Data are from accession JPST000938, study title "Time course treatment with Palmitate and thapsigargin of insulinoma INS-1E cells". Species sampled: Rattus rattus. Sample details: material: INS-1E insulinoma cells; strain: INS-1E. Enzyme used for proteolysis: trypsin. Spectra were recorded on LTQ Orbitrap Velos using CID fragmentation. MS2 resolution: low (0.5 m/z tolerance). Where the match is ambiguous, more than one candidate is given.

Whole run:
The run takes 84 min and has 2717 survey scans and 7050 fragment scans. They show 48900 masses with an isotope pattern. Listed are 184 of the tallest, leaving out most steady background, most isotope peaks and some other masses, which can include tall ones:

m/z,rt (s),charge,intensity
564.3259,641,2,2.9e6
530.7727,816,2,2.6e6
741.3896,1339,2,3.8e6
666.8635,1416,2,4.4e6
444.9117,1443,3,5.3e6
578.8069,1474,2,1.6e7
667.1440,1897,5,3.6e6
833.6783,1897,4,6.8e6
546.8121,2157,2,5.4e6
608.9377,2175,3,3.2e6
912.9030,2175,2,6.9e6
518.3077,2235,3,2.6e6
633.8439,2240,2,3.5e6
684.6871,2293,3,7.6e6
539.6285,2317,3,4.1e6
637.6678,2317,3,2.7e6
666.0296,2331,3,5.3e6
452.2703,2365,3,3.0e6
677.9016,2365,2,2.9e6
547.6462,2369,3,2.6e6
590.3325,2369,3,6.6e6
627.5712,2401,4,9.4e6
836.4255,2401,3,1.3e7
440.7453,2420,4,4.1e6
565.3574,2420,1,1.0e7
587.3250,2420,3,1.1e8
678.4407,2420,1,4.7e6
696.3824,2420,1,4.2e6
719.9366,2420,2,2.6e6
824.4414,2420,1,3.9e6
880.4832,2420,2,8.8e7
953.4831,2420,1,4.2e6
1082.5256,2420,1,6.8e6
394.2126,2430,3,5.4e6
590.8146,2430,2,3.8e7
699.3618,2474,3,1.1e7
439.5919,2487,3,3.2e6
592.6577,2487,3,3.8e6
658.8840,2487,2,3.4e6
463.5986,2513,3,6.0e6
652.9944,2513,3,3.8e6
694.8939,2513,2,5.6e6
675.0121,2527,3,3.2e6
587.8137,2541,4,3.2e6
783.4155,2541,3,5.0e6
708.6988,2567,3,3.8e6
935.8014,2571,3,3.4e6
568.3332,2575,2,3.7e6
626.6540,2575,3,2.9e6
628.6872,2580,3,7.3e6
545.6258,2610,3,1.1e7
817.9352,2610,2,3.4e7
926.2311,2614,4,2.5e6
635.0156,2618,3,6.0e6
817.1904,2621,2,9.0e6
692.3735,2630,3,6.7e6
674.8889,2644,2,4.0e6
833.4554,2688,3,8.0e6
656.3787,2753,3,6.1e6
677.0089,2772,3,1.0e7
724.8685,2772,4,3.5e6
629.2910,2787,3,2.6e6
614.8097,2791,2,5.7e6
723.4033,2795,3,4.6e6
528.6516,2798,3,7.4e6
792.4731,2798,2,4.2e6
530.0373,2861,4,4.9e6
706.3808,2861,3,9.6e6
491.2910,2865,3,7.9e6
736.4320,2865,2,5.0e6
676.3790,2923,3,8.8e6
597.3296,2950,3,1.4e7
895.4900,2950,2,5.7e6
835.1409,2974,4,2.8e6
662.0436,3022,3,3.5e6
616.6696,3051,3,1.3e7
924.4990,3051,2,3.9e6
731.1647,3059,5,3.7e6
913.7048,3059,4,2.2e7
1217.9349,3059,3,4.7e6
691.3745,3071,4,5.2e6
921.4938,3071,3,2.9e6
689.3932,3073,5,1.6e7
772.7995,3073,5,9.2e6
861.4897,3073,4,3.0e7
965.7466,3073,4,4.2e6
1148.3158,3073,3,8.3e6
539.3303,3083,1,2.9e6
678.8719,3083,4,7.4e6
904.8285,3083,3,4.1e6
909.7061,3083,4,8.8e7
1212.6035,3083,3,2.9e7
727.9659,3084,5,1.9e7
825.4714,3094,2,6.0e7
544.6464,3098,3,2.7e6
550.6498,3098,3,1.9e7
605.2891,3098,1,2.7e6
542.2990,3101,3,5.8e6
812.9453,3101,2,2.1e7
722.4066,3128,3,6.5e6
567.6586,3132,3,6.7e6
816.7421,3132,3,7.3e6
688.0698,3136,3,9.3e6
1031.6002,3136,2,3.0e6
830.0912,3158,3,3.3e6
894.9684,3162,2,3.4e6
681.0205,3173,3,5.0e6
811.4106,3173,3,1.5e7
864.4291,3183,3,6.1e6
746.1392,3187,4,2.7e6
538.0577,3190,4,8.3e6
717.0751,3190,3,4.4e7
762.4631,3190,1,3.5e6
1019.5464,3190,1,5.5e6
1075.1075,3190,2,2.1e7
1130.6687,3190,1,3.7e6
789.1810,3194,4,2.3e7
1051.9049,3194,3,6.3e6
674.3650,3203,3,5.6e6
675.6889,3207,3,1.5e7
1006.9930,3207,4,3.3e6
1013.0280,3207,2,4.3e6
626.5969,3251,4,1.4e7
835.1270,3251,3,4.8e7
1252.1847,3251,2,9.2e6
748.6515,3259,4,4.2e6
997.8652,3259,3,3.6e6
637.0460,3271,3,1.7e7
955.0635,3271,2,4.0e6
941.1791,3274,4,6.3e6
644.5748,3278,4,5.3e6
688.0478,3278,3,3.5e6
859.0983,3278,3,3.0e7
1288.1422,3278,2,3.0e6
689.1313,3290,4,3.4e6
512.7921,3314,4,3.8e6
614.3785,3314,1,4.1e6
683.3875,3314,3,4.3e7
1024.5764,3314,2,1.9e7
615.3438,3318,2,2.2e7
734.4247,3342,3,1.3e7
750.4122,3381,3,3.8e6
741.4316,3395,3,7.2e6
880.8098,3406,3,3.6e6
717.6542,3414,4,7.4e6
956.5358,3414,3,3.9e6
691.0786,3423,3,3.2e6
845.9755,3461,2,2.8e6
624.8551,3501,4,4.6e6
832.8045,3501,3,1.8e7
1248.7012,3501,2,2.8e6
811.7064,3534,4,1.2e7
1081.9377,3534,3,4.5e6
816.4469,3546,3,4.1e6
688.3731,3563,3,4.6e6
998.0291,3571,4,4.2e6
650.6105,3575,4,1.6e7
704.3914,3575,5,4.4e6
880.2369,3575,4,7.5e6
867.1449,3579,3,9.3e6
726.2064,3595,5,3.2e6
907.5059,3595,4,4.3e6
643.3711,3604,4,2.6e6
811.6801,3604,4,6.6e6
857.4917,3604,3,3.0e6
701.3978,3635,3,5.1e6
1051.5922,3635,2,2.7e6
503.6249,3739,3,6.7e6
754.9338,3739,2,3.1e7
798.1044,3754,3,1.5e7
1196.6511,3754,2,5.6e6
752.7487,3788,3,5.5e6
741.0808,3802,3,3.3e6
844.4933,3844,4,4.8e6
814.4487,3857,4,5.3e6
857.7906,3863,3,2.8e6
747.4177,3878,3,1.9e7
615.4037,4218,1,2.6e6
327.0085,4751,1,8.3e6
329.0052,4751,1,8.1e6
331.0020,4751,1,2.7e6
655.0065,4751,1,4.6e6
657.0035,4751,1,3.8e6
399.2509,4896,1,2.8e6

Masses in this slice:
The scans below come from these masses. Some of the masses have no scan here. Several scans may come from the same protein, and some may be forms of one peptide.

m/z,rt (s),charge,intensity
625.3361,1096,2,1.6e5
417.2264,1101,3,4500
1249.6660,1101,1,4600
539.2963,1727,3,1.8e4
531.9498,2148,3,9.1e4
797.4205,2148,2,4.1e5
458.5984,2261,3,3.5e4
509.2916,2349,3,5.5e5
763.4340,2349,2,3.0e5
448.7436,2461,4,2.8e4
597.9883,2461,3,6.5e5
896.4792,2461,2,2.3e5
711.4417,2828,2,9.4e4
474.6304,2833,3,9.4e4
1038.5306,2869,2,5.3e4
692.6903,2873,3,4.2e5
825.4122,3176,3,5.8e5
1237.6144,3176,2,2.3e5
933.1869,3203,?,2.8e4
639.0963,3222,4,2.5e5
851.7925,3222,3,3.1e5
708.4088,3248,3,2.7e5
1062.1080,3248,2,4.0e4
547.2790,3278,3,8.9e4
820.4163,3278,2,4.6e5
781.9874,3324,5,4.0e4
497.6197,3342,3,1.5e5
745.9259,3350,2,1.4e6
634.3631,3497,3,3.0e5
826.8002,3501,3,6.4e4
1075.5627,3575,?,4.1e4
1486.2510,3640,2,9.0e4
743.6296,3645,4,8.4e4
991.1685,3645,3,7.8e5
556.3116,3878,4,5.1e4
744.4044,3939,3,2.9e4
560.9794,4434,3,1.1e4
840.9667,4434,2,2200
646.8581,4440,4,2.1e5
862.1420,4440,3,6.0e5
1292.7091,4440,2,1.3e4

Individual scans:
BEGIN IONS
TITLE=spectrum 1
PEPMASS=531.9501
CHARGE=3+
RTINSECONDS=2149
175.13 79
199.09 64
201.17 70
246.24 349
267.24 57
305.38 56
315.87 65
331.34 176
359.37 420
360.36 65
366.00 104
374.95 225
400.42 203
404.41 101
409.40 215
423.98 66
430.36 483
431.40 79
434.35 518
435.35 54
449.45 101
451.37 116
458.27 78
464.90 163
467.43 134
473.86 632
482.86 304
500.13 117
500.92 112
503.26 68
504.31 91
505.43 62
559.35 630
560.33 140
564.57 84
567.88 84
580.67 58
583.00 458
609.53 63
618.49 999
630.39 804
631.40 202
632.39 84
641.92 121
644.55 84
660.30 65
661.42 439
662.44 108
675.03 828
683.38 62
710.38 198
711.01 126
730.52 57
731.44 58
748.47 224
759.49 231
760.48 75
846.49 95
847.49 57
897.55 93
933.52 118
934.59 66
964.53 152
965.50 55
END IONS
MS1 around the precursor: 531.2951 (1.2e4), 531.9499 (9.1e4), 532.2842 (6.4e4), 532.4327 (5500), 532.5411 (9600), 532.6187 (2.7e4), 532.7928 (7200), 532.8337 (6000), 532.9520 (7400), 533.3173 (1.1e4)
Candidate: (+304.21)-EVQSSEAEALAR
Assignment confidence: 99%
Ion assignments: 175.13 y1+ +R | 246.24 y2+ +A | 359.37 y3+ +L | 430.36 y4+ +A | 559.35 y5+ +E | 630.39 y6+ +A | 315.87 y6++ | 759.49 y7+ +E | 846.49 y8+ +S | 423.98 y8++ | 933.52 y9+ +S | 467.43 y9++ | 434.35 b1+ +(+304.21)-E | 661.42 b3+ +VQ | 748.47 b4+ +S | 374.95 b4++ | 964.53 b6+ +SE | 482.86 b6++ | 583.00 b8++ +AE | 618.49 b9++ +A | 675.03 b10++ +L | 710.38 b11++ +A | 458.27 y9-H2O++ | 730.52 b4-H2O+ | 731.44 b4-NH3+ | 473.86 b6-H2O++ | 609.53 b9-H2O++ | 360.36 y3+ isotope | 431.40 y4+ isotope | 435.35 b1+ isotope | 560.33 y5+ isotope | 631.40 y6+ isotope | 662.44 b3+ isotope | 760.48 y7+ isotope | 847.49 y8+ isotope | 934.59 y9+ isotope | 965.50 b6+ isotope

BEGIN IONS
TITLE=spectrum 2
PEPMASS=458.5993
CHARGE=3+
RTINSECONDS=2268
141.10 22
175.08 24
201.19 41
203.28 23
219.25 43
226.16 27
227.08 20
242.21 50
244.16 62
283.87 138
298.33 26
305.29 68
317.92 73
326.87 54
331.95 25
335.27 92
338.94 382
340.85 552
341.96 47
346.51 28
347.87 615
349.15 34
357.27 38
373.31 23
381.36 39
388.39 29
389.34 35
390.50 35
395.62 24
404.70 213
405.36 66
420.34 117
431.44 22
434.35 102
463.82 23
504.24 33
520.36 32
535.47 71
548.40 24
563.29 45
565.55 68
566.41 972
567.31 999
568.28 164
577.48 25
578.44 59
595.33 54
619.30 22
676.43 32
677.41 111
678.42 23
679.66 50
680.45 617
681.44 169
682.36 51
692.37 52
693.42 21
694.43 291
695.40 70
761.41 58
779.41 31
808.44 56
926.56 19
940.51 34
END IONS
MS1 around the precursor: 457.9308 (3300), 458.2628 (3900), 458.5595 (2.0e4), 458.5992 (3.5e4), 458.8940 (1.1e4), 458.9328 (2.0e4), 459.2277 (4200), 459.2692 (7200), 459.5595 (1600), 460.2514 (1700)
Candidate: unidentified

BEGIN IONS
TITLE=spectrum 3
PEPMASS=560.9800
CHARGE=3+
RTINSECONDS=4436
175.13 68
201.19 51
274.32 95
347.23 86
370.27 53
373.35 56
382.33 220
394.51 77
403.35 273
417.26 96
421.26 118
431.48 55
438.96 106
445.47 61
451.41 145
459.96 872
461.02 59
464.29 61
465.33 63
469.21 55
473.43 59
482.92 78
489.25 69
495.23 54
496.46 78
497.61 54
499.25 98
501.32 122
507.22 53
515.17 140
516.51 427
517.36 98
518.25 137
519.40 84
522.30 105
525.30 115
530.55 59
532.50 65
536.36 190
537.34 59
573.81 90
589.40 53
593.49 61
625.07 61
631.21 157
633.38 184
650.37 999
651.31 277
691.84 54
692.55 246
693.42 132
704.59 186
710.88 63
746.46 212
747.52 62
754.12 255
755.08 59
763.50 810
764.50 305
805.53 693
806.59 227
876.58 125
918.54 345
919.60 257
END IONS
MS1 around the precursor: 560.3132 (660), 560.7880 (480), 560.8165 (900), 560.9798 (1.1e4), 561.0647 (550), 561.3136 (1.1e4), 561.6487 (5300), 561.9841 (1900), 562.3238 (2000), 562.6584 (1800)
Candidate: (+42.01)-MEFAELIK(+304.21)TPR
Assignment confidence: 95%
Ion assignments: 175.13 y1+ +R | 373.35 y3+ +TP | 805.53 y4+ +K(+304.21) | 403.35 y4++ | 918.54 y5+ +I | 459.96 y5++ | 516.51 y6++ +L | 650.37 b5+ | 763.50 b6+ +L | 382.33 b6++ | 876.58 b7+ +I | 438.96 b7++ | 754.12 b10++ +K(+304.21)TP | 651.31 b5+ isotope | 764.50 b6+ isotope | 806.59 y4+ isotope | 919.60 y5+ isotope

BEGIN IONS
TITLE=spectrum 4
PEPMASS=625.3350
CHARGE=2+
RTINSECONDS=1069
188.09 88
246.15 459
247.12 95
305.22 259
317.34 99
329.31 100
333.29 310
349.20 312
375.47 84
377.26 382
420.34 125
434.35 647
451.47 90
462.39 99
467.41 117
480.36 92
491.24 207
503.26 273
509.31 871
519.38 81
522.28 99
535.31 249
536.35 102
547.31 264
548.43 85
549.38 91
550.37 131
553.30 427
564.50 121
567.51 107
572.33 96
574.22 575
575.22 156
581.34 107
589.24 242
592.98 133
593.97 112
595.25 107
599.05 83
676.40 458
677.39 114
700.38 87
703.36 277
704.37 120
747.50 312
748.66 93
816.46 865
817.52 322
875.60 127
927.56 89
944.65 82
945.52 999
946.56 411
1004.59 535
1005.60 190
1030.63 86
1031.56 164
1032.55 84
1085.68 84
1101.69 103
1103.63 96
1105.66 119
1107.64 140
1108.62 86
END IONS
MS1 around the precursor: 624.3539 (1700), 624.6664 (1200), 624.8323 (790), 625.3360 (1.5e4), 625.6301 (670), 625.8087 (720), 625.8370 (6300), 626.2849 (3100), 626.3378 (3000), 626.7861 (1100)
Candidate: (+304.21)-ELEAQEAR
Assignment confidence: 99%
Ion assignments: 246.15 y2+ +AR | 503.26 y4+ +QE | 574.22 y5+ +A | 703.36 y6+ +E | 816.46 y7+ +L | 434.35 b1+ +(+304.21)-E | 547.31 b2+ +L | 676.40 b3+ +E | 747.50 b4+ +A | 875.60 b5+ +Q | 1004.59 b6+ +E | 519.38 a2+ | 548.43 b2+ isotope | 575.22 y5+ isotope | 677.39 b3+ isotope | 704.37 y6+ isotope | 748.66 b4+ isotope | 817.52 y7+ isotope | 1005.60 b6+ isotope

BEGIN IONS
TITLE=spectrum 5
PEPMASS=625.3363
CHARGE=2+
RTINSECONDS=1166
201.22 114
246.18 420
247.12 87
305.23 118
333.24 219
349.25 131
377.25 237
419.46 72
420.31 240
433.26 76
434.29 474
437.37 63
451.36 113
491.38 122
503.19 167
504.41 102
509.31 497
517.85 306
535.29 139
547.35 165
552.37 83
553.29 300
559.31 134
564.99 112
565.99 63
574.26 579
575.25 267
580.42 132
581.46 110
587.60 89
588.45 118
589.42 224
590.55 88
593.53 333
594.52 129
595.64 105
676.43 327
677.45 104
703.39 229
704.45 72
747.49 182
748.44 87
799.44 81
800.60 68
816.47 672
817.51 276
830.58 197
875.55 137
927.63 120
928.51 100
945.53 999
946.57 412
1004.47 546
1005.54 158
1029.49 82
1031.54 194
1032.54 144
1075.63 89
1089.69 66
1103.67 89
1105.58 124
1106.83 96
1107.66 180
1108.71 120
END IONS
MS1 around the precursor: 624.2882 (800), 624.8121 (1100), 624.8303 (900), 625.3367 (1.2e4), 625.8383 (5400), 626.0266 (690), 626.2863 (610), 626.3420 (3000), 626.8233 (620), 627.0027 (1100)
The same precursor as scan 4, but 2 min later. The peaks in common include scan 4's b4+, b5+, b6+, y2+, y4+, y5+, y6+ and y7+.
Candidate: (+304.21)-ELEAQEAR
Assignment confidence: 99%
Ion assignments: 246.18 y2+ +AR | 503.19 y4+ +QE | 574.26 y5+ +A | 703.39 y6+ +E | 816.47 y7+ +L | 434.29 b1+ +(+304.21)-E | 547.35 b2+ +L | 676.43 b3+ +E | 747.49 b4+ +A | 875.55 b5+ +Q | 1004.47 b6+ +E | 1075.63 b7+ +A | 799.44 y7-NH3+ | 575.25 y5+ isotope | 677.45 b3+ isotope | 704.45 y6+ isotope | 748.44 b4+ isotope | 817.51 y7+ isotope | 1005.54 b6+ isotope

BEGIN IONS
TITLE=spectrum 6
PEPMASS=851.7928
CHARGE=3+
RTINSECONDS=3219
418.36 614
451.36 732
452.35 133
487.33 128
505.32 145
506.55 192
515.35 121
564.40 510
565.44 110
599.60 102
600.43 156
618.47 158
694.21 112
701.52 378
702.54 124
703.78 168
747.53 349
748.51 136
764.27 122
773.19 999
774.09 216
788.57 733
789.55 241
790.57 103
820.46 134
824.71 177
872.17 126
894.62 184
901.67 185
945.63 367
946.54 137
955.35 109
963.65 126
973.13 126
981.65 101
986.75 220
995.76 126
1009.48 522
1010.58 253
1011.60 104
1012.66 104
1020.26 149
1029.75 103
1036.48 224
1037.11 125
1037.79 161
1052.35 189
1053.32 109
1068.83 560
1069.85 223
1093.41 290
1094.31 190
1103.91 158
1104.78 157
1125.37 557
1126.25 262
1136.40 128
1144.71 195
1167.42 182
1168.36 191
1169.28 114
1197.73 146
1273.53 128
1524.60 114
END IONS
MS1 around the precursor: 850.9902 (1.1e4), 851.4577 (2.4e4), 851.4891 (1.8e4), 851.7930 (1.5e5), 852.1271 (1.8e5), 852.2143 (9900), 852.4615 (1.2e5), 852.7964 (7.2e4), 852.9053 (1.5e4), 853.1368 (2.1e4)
Candidate: (+304.21)-ISIEM(+15.99)N(+0.98)GTLEDQLSHLK(+304.21)
Assignment confidence: 98%
Ion assignments: 451.36 y1+ +K(+304.21) | 564.40 y2+ +L | 701.52 y3+ +H | 788.57 y4+ +S | 901.67 y5+ +L | 1029.75 y6+ +Q | 1144.71 y7+ +D | 694.21 y9++ +LE | 773.19 y11++ +GT | 1068.83 y16++ | 418.36 b1+ +(+304.21)-I | 618.47 b3+ +SI | 747.53 b4+ +E | 894.62 b5+ +M(+15.99) | 1009.48 b6+ +N(+0.98) | 995.76 b15++ | 1052.35 b16++ +L | 487.33 b2-H2O+ | 600.43 b3-H2O+ | 986.75 b15-H2O++ | 505.32 b2+ or b6++ | 452.35 y1+ isotope | 565.44 y2+ isotope | 702.54 y3+ isotope | 748.51 b4+ isotope | 789.55 y4+ isotope | 1010.58 b6+ isotope

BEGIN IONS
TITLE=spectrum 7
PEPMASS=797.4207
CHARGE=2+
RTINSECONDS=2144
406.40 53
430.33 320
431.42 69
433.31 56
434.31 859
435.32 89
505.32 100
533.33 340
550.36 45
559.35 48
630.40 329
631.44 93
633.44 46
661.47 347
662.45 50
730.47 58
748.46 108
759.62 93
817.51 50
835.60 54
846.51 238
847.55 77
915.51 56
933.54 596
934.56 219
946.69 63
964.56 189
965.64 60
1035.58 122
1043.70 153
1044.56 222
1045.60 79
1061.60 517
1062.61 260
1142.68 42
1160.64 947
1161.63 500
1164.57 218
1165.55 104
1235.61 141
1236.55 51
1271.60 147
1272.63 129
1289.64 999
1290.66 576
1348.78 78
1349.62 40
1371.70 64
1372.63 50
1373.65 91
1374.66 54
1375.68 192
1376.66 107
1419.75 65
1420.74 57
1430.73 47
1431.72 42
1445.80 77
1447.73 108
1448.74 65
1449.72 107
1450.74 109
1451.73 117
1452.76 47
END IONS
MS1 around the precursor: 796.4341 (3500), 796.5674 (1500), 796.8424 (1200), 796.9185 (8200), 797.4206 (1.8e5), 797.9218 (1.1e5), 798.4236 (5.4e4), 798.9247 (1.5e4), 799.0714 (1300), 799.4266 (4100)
The same neutral mass as scan 1, in a different charge state and at about the same time. Shared peaks include scan 1's b4+, b6+, y4+, y5+, y6+, y7+, y8+ and y9+.
Candidate: (+304.21)-EVQSSEAEALAR
Assignment confidence: 99%
Ion assignments: 430.33 y4+ | 559.35 y5+ +E | 630.40 y6+ +A | 759.62 y7+ +E | 846.51 y8+ +S | 933.54 y9+ +S | 1061.60 y10+ +Q | 1160.64 y11+ +V | 434.31 b1+ +(+304.21)-E | 533.33 b2+ +V | 661.47 b3+ +Q | 748.46 b4+ +S | 835.60 b5+ +S | 964.56 b6+ +E | 1035.58 b7+ +A | 1164.57 b8+ +E | 1235.61 b9+ +A | 1348.78 b10+ +L | 1419.75 b11+ +A | 915.51 y9-H2O+ | 1044.56 y10-NH3+ | 1142.68 y11-H2O+ | 730.47 b4-H2O+ | 817.51 b5-H2O+ | 406.40 a1+ | 505.32 a2+ | 633.44 a3+ | 431.42 y4+ isotope | 435.32 b1+ isotope | 631.44 y6+ isotope | 662.45 b3+ isotope | 847.55 y8+ isotope | 934.56 y9+ isotope | 965.64 b6+ isotope | 1045.60 y10-NH3+ isotope | 1062.61 y10+ isotope | 1161.63 y11+ isotope | 1165.55 b8+ isotope | 1236.55 b9+ isotope | 1349.62 b10+ isotope | 1420.74 b11+ isotope

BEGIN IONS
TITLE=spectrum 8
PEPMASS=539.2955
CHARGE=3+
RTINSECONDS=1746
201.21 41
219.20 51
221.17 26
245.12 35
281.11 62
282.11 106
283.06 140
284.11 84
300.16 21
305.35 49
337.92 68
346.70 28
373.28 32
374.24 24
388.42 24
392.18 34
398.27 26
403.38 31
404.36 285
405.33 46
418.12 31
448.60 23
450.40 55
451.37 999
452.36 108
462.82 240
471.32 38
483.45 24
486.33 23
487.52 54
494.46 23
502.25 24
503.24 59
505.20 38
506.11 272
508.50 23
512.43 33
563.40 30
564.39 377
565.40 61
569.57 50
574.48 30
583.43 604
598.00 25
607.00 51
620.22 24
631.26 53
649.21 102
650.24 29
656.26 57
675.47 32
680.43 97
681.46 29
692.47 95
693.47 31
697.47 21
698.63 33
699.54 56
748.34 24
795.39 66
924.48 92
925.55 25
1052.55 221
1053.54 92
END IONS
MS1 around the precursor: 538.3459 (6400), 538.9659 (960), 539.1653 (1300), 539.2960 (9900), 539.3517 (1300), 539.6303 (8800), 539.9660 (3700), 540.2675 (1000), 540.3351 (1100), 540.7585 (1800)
Candidate: (+304.21)-VEM(+15.99)DEQIK(+304.21)
Assignment confidence: 70%
Ion assignments: 451.37 y1+ +K(+304.21) | 564.39 y2+ +I | 283.06 y2++ | 692.47 y3+ +Q | 607.00 y7++ | 404.36 b1+ +(+304.21)-V | 680.43 b3+ +EM(+15.99) | 795.39 b4+ +D | 398.27 b4++ | 924.48 b5+ +E | 462.82 b5++ | 1052.55 b6+ +Q | 583.43 b7++ +I | 675.47 y3-NH3+ | 405.33 b1+ isotope | 452.36 y1+ isotope | 565.40 y2+ isotope | 681.46 b3+ isotope | 693.47 y3+ isotope | 925.55 b5+ isotope | 1053.54 b6+ isotope

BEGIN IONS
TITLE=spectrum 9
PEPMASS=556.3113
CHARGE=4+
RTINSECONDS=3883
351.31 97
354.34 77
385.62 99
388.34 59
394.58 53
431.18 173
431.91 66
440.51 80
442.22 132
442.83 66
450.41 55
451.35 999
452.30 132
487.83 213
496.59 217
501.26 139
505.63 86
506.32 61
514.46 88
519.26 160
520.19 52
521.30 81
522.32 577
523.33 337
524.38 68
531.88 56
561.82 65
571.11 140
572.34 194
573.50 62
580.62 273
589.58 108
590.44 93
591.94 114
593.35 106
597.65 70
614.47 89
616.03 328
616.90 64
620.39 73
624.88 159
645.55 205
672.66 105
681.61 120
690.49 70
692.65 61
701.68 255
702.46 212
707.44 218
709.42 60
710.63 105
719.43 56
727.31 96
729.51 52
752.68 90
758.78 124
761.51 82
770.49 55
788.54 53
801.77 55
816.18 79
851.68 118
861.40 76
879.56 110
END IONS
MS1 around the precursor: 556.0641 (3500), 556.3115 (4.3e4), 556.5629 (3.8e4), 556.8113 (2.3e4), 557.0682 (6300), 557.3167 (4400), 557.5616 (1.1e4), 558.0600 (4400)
Candidate: (+304.21)-T(-18.01)IAEC(+57.02)LADELINAAK(+304.21)
Assignment confidence: 80%
Not ruled out: (+304.21)-TIAE(-18.01)C(+57.02)LADELINAAK(+304.21) (10%)
Localization is not certain.
Ion assignments (top candidate): 451.35 y1+ +K(+304.21) | 522.32 y2+ +A | 593.35 y3+ +A | 707.44 y4+ +N | 531.88 y7++ +ELI | 589.58 y8++ +D | 624.88 y9++ +A | 681.61 y10++ +L | 761.51 y11++ +C(+57.02) | 388.34 b1+ +(+304.21)-T(-18.01) | 501.26 b2+ +I | 572.34 b3+ +A | 861.40 b5+ +EC(+57.02) | 645.55 b9++ | 616.03 y9-H2O++ | 514.46 b7-H2O++ | 452.30 y1+ isotope | 573.50 b3+ isotope

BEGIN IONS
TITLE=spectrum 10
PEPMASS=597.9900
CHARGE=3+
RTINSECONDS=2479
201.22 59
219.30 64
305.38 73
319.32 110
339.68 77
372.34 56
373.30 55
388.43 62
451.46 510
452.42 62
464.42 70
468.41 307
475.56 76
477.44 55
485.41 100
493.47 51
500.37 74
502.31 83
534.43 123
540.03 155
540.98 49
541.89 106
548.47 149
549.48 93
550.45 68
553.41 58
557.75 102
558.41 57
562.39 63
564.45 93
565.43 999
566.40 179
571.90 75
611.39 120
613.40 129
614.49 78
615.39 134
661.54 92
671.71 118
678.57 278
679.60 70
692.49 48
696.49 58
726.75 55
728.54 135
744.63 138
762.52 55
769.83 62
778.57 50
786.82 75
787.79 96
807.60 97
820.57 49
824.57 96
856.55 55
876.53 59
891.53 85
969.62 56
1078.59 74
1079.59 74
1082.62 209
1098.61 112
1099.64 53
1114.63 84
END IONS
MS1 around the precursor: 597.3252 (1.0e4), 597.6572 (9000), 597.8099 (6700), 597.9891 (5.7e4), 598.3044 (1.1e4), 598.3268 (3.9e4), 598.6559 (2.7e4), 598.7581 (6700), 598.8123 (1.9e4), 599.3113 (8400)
Candidate: (+304.21)-EEM(+15.99)M(+15.99)RTLNK(+304.21)
Assignment confidence: 95%
Ion assignments: 451.46 y1+ +K(+304.21) | 565.43 y2+ +N | 678.57 y3+ +L | 468.41 y5++ +RT | 1082.62 y6+ +M(+15.99) | 541.89 y6++ | 615.39 y7++ +M(+15.99) | 1114.63 b6+ | 557.75 b6++ | 548.47 y2-NH3+ | 661.54 y3-NH3+ | 692.49 b3-H2O+ | 671.71 b8++ or y8-NH3++ | 452.42 y1+ isotope | 566.40 y2+ isotope | 679.60 y3+ isotope

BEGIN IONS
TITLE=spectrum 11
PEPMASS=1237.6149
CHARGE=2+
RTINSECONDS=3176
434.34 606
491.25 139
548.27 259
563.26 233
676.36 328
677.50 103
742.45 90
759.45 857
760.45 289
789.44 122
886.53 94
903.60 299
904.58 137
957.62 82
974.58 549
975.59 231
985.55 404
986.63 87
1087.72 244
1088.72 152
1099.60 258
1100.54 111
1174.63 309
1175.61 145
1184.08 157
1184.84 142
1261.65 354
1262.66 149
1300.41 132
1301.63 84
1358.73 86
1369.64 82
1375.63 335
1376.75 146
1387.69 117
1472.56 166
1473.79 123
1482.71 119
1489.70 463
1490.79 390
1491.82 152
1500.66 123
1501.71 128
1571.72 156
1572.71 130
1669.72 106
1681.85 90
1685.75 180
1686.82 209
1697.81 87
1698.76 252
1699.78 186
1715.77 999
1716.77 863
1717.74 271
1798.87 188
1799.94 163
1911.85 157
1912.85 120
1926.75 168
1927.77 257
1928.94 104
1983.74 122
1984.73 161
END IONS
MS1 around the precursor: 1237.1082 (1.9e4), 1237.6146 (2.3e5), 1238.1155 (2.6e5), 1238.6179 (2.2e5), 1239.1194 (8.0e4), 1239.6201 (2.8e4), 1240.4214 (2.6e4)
Candidate: (+304.21)-EGGPNPENNSSLANILEVC(+57.02)R
Assignment confidence: 99%
Ion assignments: 563.26 y4+ | 676.36 y5+ +L | 789.44 y6+ +I | 903.60 y7+ +N | 974.58 y8+ +A | 1087.72 y9+ +L | 1174.63 y10+ +S | 1261.65 y11+ +S | 1375.63 y12+ +N | 1489.70 y13+ +N | 1715.77 y15+ +PE | 1926.75 y17+ +PN | 1983.74 y18+ +G | 491.25 b2+ +(+304.21)-EG | 548.27 b3+ +G | 759.45 b5+ +PN | 985.55 b7+ +PE | 1099.60 b8+ +N | 1387.69 b11+ +NSS | 1500.66 b12+ +L | 1571.72 b13+ +A | 1685.75 b14+ +N | 1798.87 b15+ +I | 1911.85 b16+ +L | 886.53 y7-NH3+ | 1358.73 y12-NH3+ | 1697.81 y15-H2O+ | 1698.76 y15-NH3+ | 742.45 b5-NH3+ | 1369.64 b11-H2O+ | 1482.71 b12-H2O+ | 434.34 b1+ or y3+ | 957.62 a7+ or y8-NH3+ | 677.50 y5+ isotope | 760.45 b5+ isotope | 904.58 y7+ isotope | 975.59 y8+ isotope | 986.63 b7+ isotope | 1088.72 y9+ isotope | 1100.54 b8+ isotope | 1175.61 y10+ isotope | 1262.66 y11+ isotope | 1376.75 y12+ isotope | 1490.79 y13+ isotope | 1501.71 b12+ isotope | 1572.71 b13+ isotope | 1686.82 b14+ isotope | 1699.78 y15-NH3+ isotope | 1716.77 y15+ isotope | 1799.94 b15+ isotope | 1912.85 b16+ isotope | 1984.73 y18+ isotope

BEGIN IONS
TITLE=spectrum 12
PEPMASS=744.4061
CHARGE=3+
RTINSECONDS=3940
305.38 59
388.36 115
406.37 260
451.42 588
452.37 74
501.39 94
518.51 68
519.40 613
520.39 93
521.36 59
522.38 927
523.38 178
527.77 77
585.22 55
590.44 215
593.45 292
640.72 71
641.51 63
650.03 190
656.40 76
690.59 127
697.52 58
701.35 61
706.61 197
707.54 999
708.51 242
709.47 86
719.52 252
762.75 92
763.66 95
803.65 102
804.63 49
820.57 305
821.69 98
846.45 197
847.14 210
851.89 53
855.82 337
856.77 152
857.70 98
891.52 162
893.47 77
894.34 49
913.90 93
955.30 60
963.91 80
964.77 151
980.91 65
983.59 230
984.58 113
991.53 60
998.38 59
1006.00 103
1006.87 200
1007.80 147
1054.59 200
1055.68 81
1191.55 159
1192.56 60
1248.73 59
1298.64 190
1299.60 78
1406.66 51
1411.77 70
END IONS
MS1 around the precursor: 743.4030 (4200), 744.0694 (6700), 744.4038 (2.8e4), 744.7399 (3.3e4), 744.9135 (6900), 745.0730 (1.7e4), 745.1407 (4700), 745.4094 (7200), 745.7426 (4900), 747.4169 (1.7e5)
Candidate: (+304.21)-TIAEC(+47.98)LADELINAAK(+304.21)
Assignment confidence: 85%
Ion assignments: 451.42 y1+ +K(+304.21) | 522.38 y2+ +A | 593.45 y3+ +A | 707.54 y4+ +N | 820.57 y5+ +I | 1248.73 y9+ | 913.90 y14++ | 406.37 b1+ +(+304.21)-T | 519.40 b2+ +I | 590.44 b3+ +A | 719.52 b4+ +E | 983.59 b6+ +C(+47.98)L | 1054.59 b7+ +A | 527.77 b7++ | 1298.64 b9+ +DE | 650.03 b9++ | 1411.77 b10+ +L | 706.61 b10++ | 855.82 b13++ +INA | 501.39 b2-H2O+ | 697.52 b10-H2O++ | 846.45 b13-H2O++ | 452.37 y1+ isotope | 520.39 b2+ isotope | 523.38 y2+ isotope | 708.51 y4+ isotope | 984.58 b6+ isotope | 1055.68 b7+ isotope | 1299.60 b9+ isotope

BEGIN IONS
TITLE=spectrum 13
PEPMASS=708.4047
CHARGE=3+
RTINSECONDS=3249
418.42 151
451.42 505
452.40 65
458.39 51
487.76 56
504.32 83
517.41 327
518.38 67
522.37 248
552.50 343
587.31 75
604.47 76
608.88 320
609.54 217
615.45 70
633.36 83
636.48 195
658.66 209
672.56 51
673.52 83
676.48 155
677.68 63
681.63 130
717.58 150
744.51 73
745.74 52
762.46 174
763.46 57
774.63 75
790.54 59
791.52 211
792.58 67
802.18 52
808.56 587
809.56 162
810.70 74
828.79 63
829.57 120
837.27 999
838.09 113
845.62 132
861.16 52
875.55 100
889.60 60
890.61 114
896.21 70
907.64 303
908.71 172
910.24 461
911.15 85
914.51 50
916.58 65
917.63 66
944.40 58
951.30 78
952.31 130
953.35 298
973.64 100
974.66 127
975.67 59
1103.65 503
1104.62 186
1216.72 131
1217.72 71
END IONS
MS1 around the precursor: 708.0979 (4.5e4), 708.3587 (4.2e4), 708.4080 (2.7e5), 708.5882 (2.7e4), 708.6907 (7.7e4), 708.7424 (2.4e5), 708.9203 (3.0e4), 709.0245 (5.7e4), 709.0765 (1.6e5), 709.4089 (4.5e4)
Candidate: (+304.21)-LVSIGAEEIVDGNAK(+304.21)
Assignment confidence: 90%
Ion assignments: 451.42 y1+ +K(+304.21) | 522.37 y2+ +A | 636.48 y3+ +N | 808.56 y5+ +DG | 907.64 y6+ +V | 418.42 b1+ +(+304.21)-L | 517.41 b2+ +V | 604.47 b3+ +S | 717.58 b4+ +I | 774.63 b5+ +G | 845.62 b6+ +A | 974.66 b7+ +E | 1103.65 b8+ +E | 552.50 b8++ | 1216.72 b9+ +I | 608.88 b9++ | 658.66 b10++ +V | 744.51 b12++ +DG | 837.27 b14++ +NA | 504.32 y2-H2O+ | 676.48 y4-NH3+ | 790.54 y5-H2O+ | 791.52 y5-NH3+ | 889.60 y6-H2O+ | 890.61 y6-NH3+ | 452.40 y1+ isotope | 518.38 b2+ isotope | 809.56 y5+ isotope | 908.71 y6+ isotope | 975.67 b7+ isotope | 1104.62 b8+ isotope | 1217.72 b9+ isotope

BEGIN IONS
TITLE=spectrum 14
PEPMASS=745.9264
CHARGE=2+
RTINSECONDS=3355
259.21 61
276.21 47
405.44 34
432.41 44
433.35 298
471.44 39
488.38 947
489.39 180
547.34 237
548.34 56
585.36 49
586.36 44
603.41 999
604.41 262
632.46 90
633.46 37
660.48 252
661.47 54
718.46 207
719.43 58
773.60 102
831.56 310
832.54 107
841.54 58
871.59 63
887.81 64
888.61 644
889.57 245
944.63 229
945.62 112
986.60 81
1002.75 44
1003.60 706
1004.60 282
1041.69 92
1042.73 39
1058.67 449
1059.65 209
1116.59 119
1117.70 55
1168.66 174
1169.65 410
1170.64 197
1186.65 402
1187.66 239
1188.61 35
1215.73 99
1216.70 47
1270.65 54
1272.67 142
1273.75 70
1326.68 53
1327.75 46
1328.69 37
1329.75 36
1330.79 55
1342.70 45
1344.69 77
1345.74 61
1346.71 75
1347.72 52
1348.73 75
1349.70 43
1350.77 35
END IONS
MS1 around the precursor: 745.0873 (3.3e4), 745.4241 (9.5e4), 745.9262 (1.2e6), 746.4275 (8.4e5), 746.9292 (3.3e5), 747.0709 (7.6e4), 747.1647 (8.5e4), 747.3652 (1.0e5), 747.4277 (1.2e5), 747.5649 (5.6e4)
Candidate: (+304.21)-QNLLDDLVTR
Assignment confidence: 99%
Ion assignments: 276.21 y2+ +TR | 488.38 y4+ +LV | 603.41 y5+ +D | 718.46 y6+ +D | 831.56 y7+ +L | 944.63 y8+ +L | 1058.67 y9+ +N | 433.35 b1+ +(+304.21)-Q | 547.34 b2+ +N | 660.48 b3+ +L | 773.60 b4+ +L | 888.61 b5+ +D | 1003.60 b6+ +D | 1116.59 b7+ +L | 1215.73 b8+ +V | 259.21 y2-NH3+ | 471.44 y4-NH3+ | 585.36 y5-H2O+ | 1041.69 y9-NH3+ | 871.59 b5-NH3+ | 986.60 b6-NH3+ | 405.44 a1+ | 632.46 a3+ | 489.39 y4+ isotope | 548.34 b2+ isotope | 604.41 y5+ isotope | 661.47 b3+ isotope | 719.43 y6+ isotope | 832.54 y7+ isotope | 889.57 b5+ isotope | 945.62 y8+ isotope | 1004.60 b6+ isotope | 1042.73 y9-NH3+ isotope | 1059.65 y9+ isotope | 1117.70 b7+ isotope | 1216.70 b8+ isotope

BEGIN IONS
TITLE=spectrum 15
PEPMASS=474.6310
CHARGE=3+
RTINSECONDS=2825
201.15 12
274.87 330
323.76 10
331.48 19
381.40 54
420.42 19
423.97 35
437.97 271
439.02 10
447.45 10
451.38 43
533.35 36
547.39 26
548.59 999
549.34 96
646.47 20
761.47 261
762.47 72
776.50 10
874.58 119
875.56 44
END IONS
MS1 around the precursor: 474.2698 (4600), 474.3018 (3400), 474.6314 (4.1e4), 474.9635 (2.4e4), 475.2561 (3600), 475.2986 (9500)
Candidate: (+304.21)-DIIDIPK(+304.21)
Assignment confidence: 99%
Ion assignments: 451.38 y1+ +K(+304.21) | 548.59 y2+ +P | 274.87 y2++ | 776.50 y4+ +DI | 533.35 b2+ +(+304.21)-DI | 646.47 b3+ +I | 761.47 b4+ +D | 381.40 b4++ | 874.58 b5+ +I | 437.97 b5++ | 762.47 b4+ isotope | 875.56 b5+ isotope

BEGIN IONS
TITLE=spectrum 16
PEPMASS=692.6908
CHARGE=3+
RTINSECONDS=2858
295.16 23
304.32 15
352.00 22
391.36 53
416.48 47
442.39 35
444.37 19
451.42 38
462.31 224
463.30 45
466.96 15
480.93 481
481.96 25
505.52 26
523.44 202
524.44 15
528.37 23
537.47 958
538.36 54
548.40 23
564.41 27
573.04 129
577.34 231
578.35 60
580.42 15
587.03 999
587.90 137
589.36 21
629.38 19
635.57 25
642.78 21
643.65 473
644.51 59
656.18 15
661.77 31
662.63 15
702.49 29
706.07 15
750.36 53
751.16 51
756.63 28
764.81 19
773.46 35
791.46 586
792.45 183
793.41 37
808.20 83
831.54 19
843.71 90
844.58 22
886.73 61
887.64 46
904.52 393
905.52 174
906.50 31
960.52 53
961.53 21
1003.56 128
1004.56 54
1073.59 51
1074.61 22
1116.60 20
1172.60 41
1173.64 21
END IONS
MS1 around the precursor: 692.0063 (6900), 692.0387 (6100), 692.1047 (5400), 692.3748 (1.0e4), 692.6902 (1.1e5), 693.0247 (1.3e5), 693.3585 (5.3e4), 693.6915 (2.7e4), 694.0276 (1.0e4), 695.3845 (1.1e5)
Candidate: (+304.21)-HM(+15.99)IEEIVLVDDASER
Assignment confidence: 99%
Ion assignments: 391.36 y3+ +SER | 462.31 y4+ +A | 577.34 y5+ +D | 791.46 y7+ +VD | 904.52 y8+ +L | 1003.56 y9+ +V | 1116.60 y10+ +I | 442.39 b1+ +(+304.21)-H | 589.36 b2+ +M(+15.99) | 702.49 b3+ +I | 831.54 b4+ +E | 416.48 b4++ | 960.52 b5+ +E | 480.93 b5++ | 1073.59 b6+ +I | 537.47 b6++ | 1172.60 b7+ +V | 587.03 b7++ | 643.65 b8++ +L | 808.20 b11++ +VDD | 843.71 b12++ +A | 773.46 y7-H2O+ | 463.30 y4+ isotope | 578.35 y5+ isotope | 792.45 y7+ isotope | 905.52 y8+ isotope | 961.53 b5+ isotope | 1004.56 y9+ isotope | 1074.61 b6+ isotope | 1173.64 b7+ isotope

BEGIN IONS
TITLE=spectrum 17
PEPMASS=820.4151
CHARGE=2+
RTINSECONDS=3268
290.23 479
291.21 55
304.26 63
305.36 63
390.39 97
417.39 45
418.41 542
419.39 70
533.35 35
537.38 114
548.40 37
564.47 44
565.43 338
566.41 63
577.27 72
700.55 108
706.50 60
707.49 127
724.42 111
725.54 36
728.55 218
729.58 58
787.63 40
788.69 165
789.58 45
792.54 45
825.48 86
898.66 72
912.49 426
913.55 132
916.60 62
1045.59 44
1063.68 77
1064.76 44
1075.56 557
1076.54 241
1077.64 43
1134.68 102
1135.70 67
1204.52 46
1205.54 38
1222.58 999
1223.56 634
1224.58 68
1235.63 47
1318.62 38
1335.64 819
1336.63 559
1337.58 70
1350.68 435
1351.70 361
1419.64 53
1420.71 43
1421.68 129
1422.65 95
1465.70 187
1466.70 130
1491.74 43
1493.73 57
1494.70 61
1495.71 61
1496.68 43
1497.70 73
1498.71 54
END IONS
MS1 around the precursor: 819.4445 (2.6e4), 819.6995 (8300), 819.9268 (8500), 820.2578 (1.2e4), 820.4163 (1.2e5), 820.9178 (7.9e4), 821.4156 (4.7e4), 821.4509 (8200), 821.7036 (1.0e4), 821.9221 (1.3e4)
Candidate: (+304.21)-LFYSTFATDDR
Assignment confidence: 99%
Ion assignments: 290.23 y2+ +DR | 577.27 y5+ +ATD | 724.42 y6+ +F | 825.48 y7+ +T | 912.49 y8+ +S | 1075.56 y9+ +Y | 1222.58 y10+ +F | 418.41 b1+ +(+304.21)-L | 565.43 b2+ +F | 728.55 b3+ +Y | 916.60 b5+ +ST | 1063.68 b6+ +F | 1134.68 b7+ +A | 1235.63 b8+ +T | 1350.68 b9+ +D | 1465.70 b10+ +D | 706.50 y6-H2O+ | 1204.52 y10-H2O+ | 548.40 b2-NH3+ | 898.66 b5-H2O+ | 1045.59 b6-H2O+ | 390.39 a1+ | 537.38 a2+ | 700.55 a3+ | 787.63 a4+ | 419.39 b1+ isotope | 566.41 b2+ isotope | 725.54 y6+ isotope | 729.58 b3+ isotope | 913.55 y8+ isotope | 1064.76 b6+ isotope | 1076.54 y9+ isotope | 1135.70 b7+ isotope | 1223.56 y10+ isotope | 1351.70 b9+ isotope | 1466.70 b10+ isotope

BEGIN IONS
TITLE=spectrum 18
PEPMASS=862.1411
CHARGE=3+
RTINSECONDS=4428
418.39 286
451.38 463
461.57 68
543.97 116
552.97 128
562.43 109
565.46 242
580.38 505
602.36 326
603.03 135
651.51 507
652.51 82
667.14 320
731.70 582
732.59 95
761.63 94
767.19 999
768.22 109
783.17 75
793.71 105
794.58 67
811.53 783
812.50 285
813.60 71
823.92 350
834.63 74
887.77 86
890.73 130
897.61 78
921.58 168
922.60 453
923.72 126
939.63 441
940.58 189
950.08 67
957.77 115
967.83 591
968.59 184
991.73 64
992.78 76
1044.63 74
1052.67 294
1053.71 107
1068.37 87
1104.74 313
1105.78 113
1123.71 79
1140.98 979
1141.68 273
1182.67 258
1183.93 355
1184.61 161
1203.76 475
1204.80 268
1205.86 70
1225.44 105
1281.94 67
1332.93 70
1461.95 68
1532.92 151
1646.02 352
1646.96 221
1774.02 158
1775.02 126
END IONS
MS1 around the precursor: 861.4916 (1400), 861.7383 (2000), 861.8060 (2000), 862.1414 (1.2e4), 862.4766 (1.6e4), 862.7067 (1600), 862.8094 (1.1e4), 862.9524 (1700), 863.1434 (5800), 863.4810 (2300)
Candidate: (+304.21)-IFPVETLVEEAIQC(+57.02)AEK(+304.21)
Assignment confidence: 99%
Ion assignments: 451.38 y1+ +K(+304.21) | 580.38 y2+ +E | 651.51 y3+ +A | 811.53 y4+ +C(+57.02) | 939.63 y5+ +Q | 1052.67 y6+ +I | 1123.71 y7+ +A | 418.39 b1+ +(+304.21)-I | 565.46 b2+ +F | 761.63 b4+ +PV | 890.73 b5+ +E | 991.73 b6+ +T | 1104.74 b7+ +L | 552.97 b7++ | 1203.76 b8+ +V | 602.36 b8++ | 1332.93 b9+ +E | 667.14 b9++ | 1461.95 b10+ +E | 731.70 b10++ | 1532.92 b11+ +A | 767.19 b11++ | 1646.02 b12+ +I | 823.92 b12++ | 1774.02 b13+ +Q | 887.77 b13++ | 967.83 b14++ +C(+57.02) | 921.58 y5-H2O+ | 922.60 y5-NH3+ | 562.43 y2-H2O+ or y7++ | 652.51 y3+ isotope | 812.50 y4+ isotope | 923.72 y5-NH3+ isotope | 940.58 y5+ isotope | 1053.71 y6+ isotope | 1105.78 b7+ isotope | 1204.80 b8+ isotope | 1646.96 b12+ isotope | 1775.02 b13+ isotope

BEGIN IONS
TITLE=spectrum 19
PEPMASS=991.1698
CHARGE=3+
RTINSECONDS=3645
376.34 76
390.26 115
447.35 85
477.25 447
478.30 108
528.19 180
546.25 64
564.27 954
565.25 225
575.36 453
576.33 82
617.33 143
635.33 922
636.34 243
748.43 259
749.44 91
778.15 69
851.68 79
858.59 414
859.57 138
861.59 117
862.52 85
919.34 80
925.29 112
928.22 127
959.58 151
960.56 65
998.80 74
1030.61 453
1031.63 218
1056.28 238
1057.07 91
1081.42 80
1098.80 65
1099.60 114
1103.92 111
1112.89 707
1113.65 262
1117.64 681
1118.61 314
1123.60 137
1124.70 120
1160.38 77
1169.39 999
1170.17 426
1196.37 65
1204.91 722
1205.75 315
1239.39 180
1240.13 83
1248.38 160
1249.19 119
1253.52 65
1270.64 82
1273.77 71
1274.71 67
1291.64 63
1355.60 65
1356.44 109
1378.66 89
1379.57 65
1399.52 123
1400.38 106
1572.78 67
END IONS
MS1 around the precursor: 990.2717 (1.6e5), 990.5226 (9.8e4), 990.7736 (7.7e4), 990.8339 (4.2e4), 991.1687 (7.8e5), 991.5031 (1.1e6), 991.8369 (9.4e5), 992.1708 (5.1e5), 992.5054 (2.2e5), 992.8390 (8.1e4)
Candidate: (+304.21)-AAQPSVTASPQTEEFFDLIASSQSR
Assignment confidence: 99%
Ion assignments: 390.26 y3+ +QSR | 477.25 y4+ +S | 564.27 y5+ +S | 635.33 y6+ +A | 748.43 y7+ +I | 861.59 y8+ +L | 1123.60 y10+ +FD | 1270.64 y11+ +F | 928.22 y16++ | 376.34 b1+ +(+304.21)-A | 447.35 b2+ +A | 575.36 b3+ +Q | 858.59 b6+ +PSV | 959.58 b7+ +T | 1030.61 b8+ +A | 1117.64 b9+ +S | 1572.78 b13+ | 851.68 b14++ +E | 925.29 b15++ +F | 1056.28 b17++ +FD | 1112.89 b18++ +L | 1169.39 b19++ +I | 1204.91 b20++ +A | 1248.38 b21++ +S | 1291.64 b22++ +S | 1355.60 b23++ +Q | 546.25 y5-H2O+ | 617.33 y6-H2O+ | 1099.60 b9-H2O+ | 778.15 b13-H2O++ | 1160.38 b19-H2O++ | 1239.39 b21-H2O++ | 1399.52 b24++ or y12+ | 478.30 y4+ isotope | 565.25 y5+ isotope | 576.33 b3+ isotope | 636.34 y6+ isotope | 749.44 y7+ isotope | 859.57 b6+ isotope | 960.56 b7+ isotope | 1031.63 b8+ isotope | 1118.61 b9+ isotope | 1124.70 y10+ isotope

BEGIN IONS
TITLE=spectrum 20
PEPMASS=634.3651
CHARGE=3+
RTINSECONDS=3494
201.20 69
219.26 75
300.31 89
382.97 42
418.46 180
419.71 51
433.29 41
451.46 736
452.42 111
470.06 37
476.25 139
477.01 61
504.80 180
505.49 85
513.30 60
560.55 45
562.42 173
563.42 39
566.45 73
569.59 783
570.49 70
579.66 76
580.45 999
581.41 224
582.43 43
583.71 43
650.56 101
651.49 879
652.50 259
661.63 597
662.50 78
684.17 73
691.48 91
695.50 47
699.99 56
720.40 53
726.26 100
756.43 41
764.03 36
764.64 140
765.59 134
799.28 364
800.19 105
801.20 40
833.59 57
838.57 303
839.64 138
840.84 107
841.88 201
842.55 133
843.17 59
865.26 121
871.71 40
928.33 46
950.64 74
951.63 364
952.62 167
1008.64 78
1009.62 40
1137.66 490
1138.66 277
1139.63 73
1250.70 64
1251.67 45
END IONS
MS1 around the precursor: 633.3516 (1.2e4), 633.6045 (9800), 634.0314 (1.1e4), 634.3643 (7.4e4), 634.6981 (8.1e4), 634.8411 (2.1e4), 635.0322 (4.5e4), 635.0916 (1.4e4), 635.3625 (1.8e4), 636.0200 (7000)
Candidate: (+304.21)-LSDAFLGELAEK(+304.21)
Assignment confidence: 99%
Ion assignments: 451.46 y1+ +K(+304.21) | 580.45 y2+ +E | 651.49 y3+ +A | 764.64 y4+ +L | 382.97 y4++ | 950.64 y6+ +GE | 418.46 b1+ +(+304.21)-L | 505.49 b2+ +S | 691.48 b4+ +DA | 838.57 b5+ +F | 951.63 b6+ +L | 1008.64 b7+ +G | 504.80 b7++ | 1137.66 b8+ +E | 569.59 b8++ | 1250.70 b9+ +L | 661.63 b10++ +A | 726.26 b11++ +E | 562.42 y2-H2O+ | 560.55 b8-H2O++ | 476.25 b6++ or y6++ | 452.42 y1+ isotope | 581.41 y2+ isotope | 652.50 y3+ isotope | 839.64 b5+ isotope | 952.62 b6+ isotope | 1009.62 b7+ isotope | 1138.66 b8+ isotope | 1251.67 b9+ isotope

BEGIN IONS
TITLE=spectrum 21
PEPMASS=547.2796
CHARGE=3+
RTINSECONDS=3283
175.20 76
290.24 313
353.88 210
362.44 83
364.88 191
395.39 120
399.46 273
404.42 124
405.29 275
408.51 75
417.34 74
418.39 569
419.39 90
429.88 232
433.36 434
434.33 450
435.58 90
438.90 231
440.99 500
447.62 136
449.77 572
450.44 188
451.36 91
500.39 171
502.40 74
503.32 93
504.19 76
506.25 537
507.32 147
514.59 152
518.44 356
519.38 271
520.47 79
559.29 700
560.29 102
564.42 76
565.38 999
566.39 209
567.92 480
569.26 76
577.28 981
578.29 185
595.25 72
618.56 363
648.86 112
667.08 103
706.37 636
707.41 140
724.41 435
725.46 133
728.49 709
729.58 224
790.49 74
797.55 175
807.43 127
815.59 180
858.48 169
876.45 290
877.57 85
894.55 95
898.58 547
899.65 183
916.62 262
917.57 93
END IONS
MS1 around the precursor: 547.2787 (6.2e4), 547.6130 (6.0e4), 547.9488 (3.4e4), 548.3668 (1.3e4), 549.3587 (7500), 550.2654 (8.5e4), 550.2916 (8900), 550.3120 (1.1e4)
Same neutral mass as scan 17, at another charge and at about the same time. The peaks in common include that scan's b1+, b2+, b3+, b5+, y2+, y5+ and y6+.
Candidate: (+304.21)-LFYSTFATDDR
Assignment confidence: 99%
Ion assignments: 175.20 y1+ +R | 290.24 y2+ +D | 405.29 y3+ +D | 506.25 y4+ +T | 577.28 y5+ +A | 724.41 y6+ +F | 418.39 b1+ +(+304.21)-L | 565.38 b2+ +F | 728.49 b3+ +Y | 815.59 b4+ +S | 408.51 b4++ | 916.62 b5+ +T | 567.92 b7++ +FA | 618.56 b8++ +T | 807.43 y7-H2O+ | 404.42 y7-H2O++ | 797.55 b4-H2O+ | 667.08 b9-H2O++ | 419.39 b1+ isotope | 507.32 y4+ isotope | 566.39 b2+ isotope | 578.29 y5+ isotope | 725.46 y6+ isotope | 729.58 b3+ isotope | 917.57 b5+ isotope

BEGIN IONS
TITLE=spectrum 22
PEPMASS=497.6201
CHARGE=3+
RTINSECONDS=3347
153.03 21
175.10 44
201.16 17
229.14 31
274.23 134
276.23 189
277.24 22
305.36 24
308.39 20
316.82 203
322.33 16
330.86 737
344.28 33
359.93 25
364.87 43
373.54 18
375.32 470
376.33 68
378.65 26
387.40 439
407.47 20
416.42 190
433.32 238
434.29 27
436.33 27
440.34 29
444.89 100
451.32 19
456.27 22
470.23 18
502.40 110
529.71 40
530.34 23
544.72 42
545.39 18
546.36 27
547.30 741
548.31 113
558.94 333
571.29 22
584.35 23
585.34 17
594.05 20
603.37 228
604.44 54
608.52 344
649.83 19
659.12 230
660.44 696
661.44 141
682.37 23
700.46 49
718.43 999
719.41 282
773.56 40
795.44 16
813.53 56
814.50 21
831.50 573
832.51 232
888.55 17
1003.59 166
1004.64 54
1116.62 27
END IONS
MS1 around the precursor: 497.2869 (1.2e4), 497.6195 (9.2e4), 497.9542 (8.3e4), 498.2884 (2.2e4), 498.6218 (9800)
The same neutral mass as scan 14, in a different charge state and at about the same time. Recurring here: that scan's b4+, b5+, b6+, b7+, y2+, y5+, y6+ and y7+.
Candidate: (+304.21)-QNLLDDLVTR
Assignment confidence: 99%
Ion assignments: 175.10 y1+ +R | 276.23 y2+ +T | 375.32 y3+ +V | 603.37 y5+ +DL | 718.43 y6+ +D | 359.93 y6++ | 831.50 y7+ +L | 416.42 y7++ | 433.32 b1+ +(+304.21)-Q | 547.30 b2+ +N | 274.23 b2++ | 660.44 b3+ +L | 330.86 b3++ | 773.56 b4+ +L | 387.40 b4++ | 888.55 b5+ +D | 444.89 b5++ | 1003.59 b6+ +D | 502.40 b6++ | 1116.62 b7+ +L | 558.94 b7++ | 608.52 b8++ +V | 659.12 b9++ +T | 700.46 y6-H2O+ | 813.53 y7-H2O+ | 376.33 y3+ isotope | 434.29 b1+ isotope | 548.31 b2+ isotope | 604.44 y5+ isotope | 661.44 b3+ isotope | 719.41 y6+ isotope | 832.51 y7+ isotope | 1004.64 b6+ isotope

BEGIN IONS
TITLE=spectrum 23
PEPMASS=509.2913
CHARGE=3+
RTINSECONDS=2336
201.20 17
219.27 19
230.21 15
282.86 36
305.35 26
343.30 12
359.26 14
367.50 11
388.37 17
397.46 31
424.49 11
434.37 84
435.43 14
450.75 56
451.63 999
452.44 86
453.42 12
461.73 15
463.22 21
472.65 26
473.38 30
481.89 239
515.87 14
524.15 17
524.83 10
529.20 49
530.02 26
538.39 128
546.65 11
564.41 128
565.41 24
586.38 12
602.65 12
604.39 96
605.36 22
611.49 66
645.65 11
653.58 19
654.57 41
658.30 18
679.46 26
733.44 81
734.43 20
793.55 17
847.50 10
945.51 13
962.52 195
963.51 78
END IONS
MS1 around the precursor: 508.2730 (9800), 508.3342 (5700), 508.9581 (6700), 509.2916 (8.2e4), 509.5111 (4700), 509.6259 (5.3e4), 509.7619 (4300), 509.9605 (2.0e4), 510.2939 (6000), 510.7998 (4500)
Candidate: (+304.21)-EGLENDLK(+304.21)
Assignment confidence: 99%
Ion assignments: 564.41 y2+ +LK(+304.21) | 282.86 y2++ | 679.46 y3+ +D | 793.55 y4+ +N | 397.46 y4++ | 604.39 b3+ +(+304.21)-EGL | 733.44 b4+ +E | 847.50 b5+ +N | 962.52 b6+ +D | 481.89 b6++ | 463.22 a2+ | 434.37 b1+ or y1-NH3+ | 565.41 y2+ isotope | 605.36 b3+ isotope | 734.43 b4+ isotope | 963.51 b6+ isotope

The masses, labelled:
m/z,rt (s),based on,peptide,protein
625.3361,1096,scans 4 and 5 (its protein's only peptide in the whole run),(+304.21)-ELEAQEAR,Paf1 (rests on one peptide)
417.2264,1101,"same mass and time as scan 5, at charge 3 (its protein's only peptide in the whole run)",(+304.21)-ELEAQEAR,Paf1 (rests on one peptide)
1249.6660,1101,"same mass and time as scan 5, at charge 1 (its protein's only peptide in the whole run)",(+304.21)-ELEAQEAR,Paf1 (rests on one peptide)
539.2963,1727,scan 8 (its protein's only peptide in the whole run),(+304.21)-VEM(+15.99)DEQIK(+304.21) (uncertain),"Golga4, if the peptide is right (rests on one peptide)"
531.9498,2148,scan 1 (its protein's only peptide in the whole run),(+304.21)-EVQSSEAEALAR,Diras2 (rests on one peptide)
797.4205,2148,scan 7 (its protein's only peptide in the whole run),(+304.21)-EVQSSEAEALAR,Diras2 (rests on one peptide)
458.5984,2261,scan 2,unlabelled,-
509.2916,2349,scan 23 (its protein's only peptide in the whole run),(+304.21)-EGLENDLK(+304.21),Pdcd6ip (rests on one peptide)
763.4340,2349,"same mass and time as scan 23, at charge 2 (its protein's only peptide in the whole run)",(+304.21)-EGLENDLK(+304.21),Pdcd6ip (rests on one peptide)
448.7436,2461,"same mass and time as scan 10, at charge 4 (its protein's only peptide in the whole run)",(+304.21)-EEM(+15.99)M(+15.99)RTLNK(+304.21),Daam2 (rests on one peptide)
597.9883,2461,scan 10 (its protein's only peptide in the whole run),(+304.21)-EEM(+15.99)M(+15.99)RTLNK(+304.21),Daam2 (rests on one peptide)
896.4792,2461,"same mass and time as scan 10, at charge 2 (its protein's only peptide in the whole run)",(+304.21)-EEM(+15.99)M(+15.99)RTLNK(+304.21),Daam2 (rests on one peptide)
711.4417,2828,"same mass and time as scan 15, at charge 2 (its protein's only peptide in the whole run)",(+304.21)-DIIDIPK(+304.21),Rnf146 (rests on one peptide)
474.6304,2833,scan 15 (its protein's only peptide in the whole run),(+304.21)-DIIDIPK(+304.21),Rnf146 (rests on one peptide)
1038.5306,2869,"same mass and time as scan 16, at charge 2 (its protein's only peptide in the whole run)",(+304.21)-HM(+15.99)IEEIVLVDDASER,Galnt1 (rests on one peptide)
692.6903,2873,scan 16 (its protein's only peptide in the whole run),(+304.21)-HM(+15.99)IEEIVLVDDASER,Galnt1 (rests on one peptide)
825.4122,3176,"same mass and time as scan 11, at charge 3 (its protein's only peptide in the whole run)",(+304.21)-EGGPNPENNSSLANILEVC(+57.02)R,Taco1 (rests on one peptide)
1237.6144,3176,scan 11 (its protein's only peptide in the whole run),(+304.21)-EGGPNPENNSSLANILEVC(+57.02)R,Taco1 (rests on one peptide)
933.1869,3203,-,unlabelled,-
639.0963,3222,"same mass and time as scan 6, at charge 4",(+304.21)-ISIEM(+15.99)N(+0.98)GTLEDQLSHLK(+304.21),Actn4
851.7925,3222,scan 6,(+304.21)-ISIEM(+15.99)N(+0.98)GTLEDQLSHLK(+304.21),Actn4
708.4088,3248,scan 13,(+304.21)-LVSIGAEEIVDGNAK(+304.21),Actn4
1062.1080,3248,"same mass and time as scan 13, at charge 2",(+304.21)-LVSIGAEEIVDGNAK(+304.21),Actn4
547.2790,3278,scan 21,(+304.21)-LFYSTFATDDR,Echs1
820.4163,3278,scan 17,(+304.21)-LFYSTFATDDR,Echs1
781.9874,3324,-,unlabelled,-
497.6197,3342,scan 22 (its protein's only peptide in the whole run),(+304.21)-QNLLDDLVTR,Stx8 (rests on one peptide)
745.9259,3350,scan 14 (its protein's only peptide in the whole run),(+304.21)-QNLLDDLVTR,Stx8 (rests on one peptide)
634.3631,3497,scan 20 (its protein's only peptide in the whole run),(+304.21)-LSDAFLGELAEK(+304.21),Atad2b (rests on one peptide)
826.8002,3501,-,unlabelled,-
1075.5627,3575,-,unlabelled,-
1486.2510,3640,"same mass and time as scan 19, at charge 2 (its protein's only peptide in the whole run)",(+304.21)-AAQPSVTASPQTEEFFDLIASSQSR,Gpsm1 (rests on one peptide)
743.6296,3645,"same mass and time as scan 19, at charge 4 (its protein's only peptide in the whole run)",(+304.21)-AAQPSVTASPQTEEFFDLIASSQSR,Gpsm1 (rests on one peptide)
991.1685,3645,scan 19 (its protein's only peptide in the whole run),(+304.21)-AAQPSVTASPQTEEFFDLIASSQSR,Gpsm1 (rests on one peptide)
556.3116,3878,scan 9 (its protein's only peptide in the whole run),(+304.21)-T(-18.01)IAEC(+57.02)LADELINAAK(+304.21) (site uncertain),Rps5 (rests on one peptide)
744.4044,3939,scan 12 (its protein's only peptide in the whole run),(+304.21)-TIAEC(+47.98)LADELINAAK(+304.21),Rps5 (rests on one peptide)
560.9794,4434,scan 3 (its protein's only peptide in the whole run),(+42.01)-MEFAELIK(+304.21)TPR,Mtmr9 (rests on one peptide)
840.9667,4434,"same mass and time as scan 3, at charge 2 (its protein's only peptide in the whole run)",(+42.01)-MEFAELIK(+304.21)TPR,Mtmr9 (rests on one peptide)
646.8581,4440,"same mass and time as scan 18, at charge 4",(+304.21)-IFPVETLVEEAIQC(+57.02)AEK(+304.21),Echs1
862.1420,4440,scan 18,(+304.21)-IFPVETLVEEAIQC(+57.02)AEK(+304.21),Echs1
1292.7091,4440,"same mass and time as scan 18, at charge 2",(+304.21)-IFPVETLVEEAIQC(+57.02)AEK(+304.21),Echs1

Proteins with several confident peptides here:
- Scans 6 and 13: 2 peptides of Alpha-actinin-4 (Actn4, Q9QXQ0, Rattus norvegicus). These scans cover residues 126-140 and 675-691 of its 911 residues.
- Scans 17, 18 and 21: 2 peptides of Enoyl-CoA hydratase, mitochondrial (Echs1, P14604, Rattus norvegicus). These scans cover residues 212-228 and 262-272 of its 290 residues.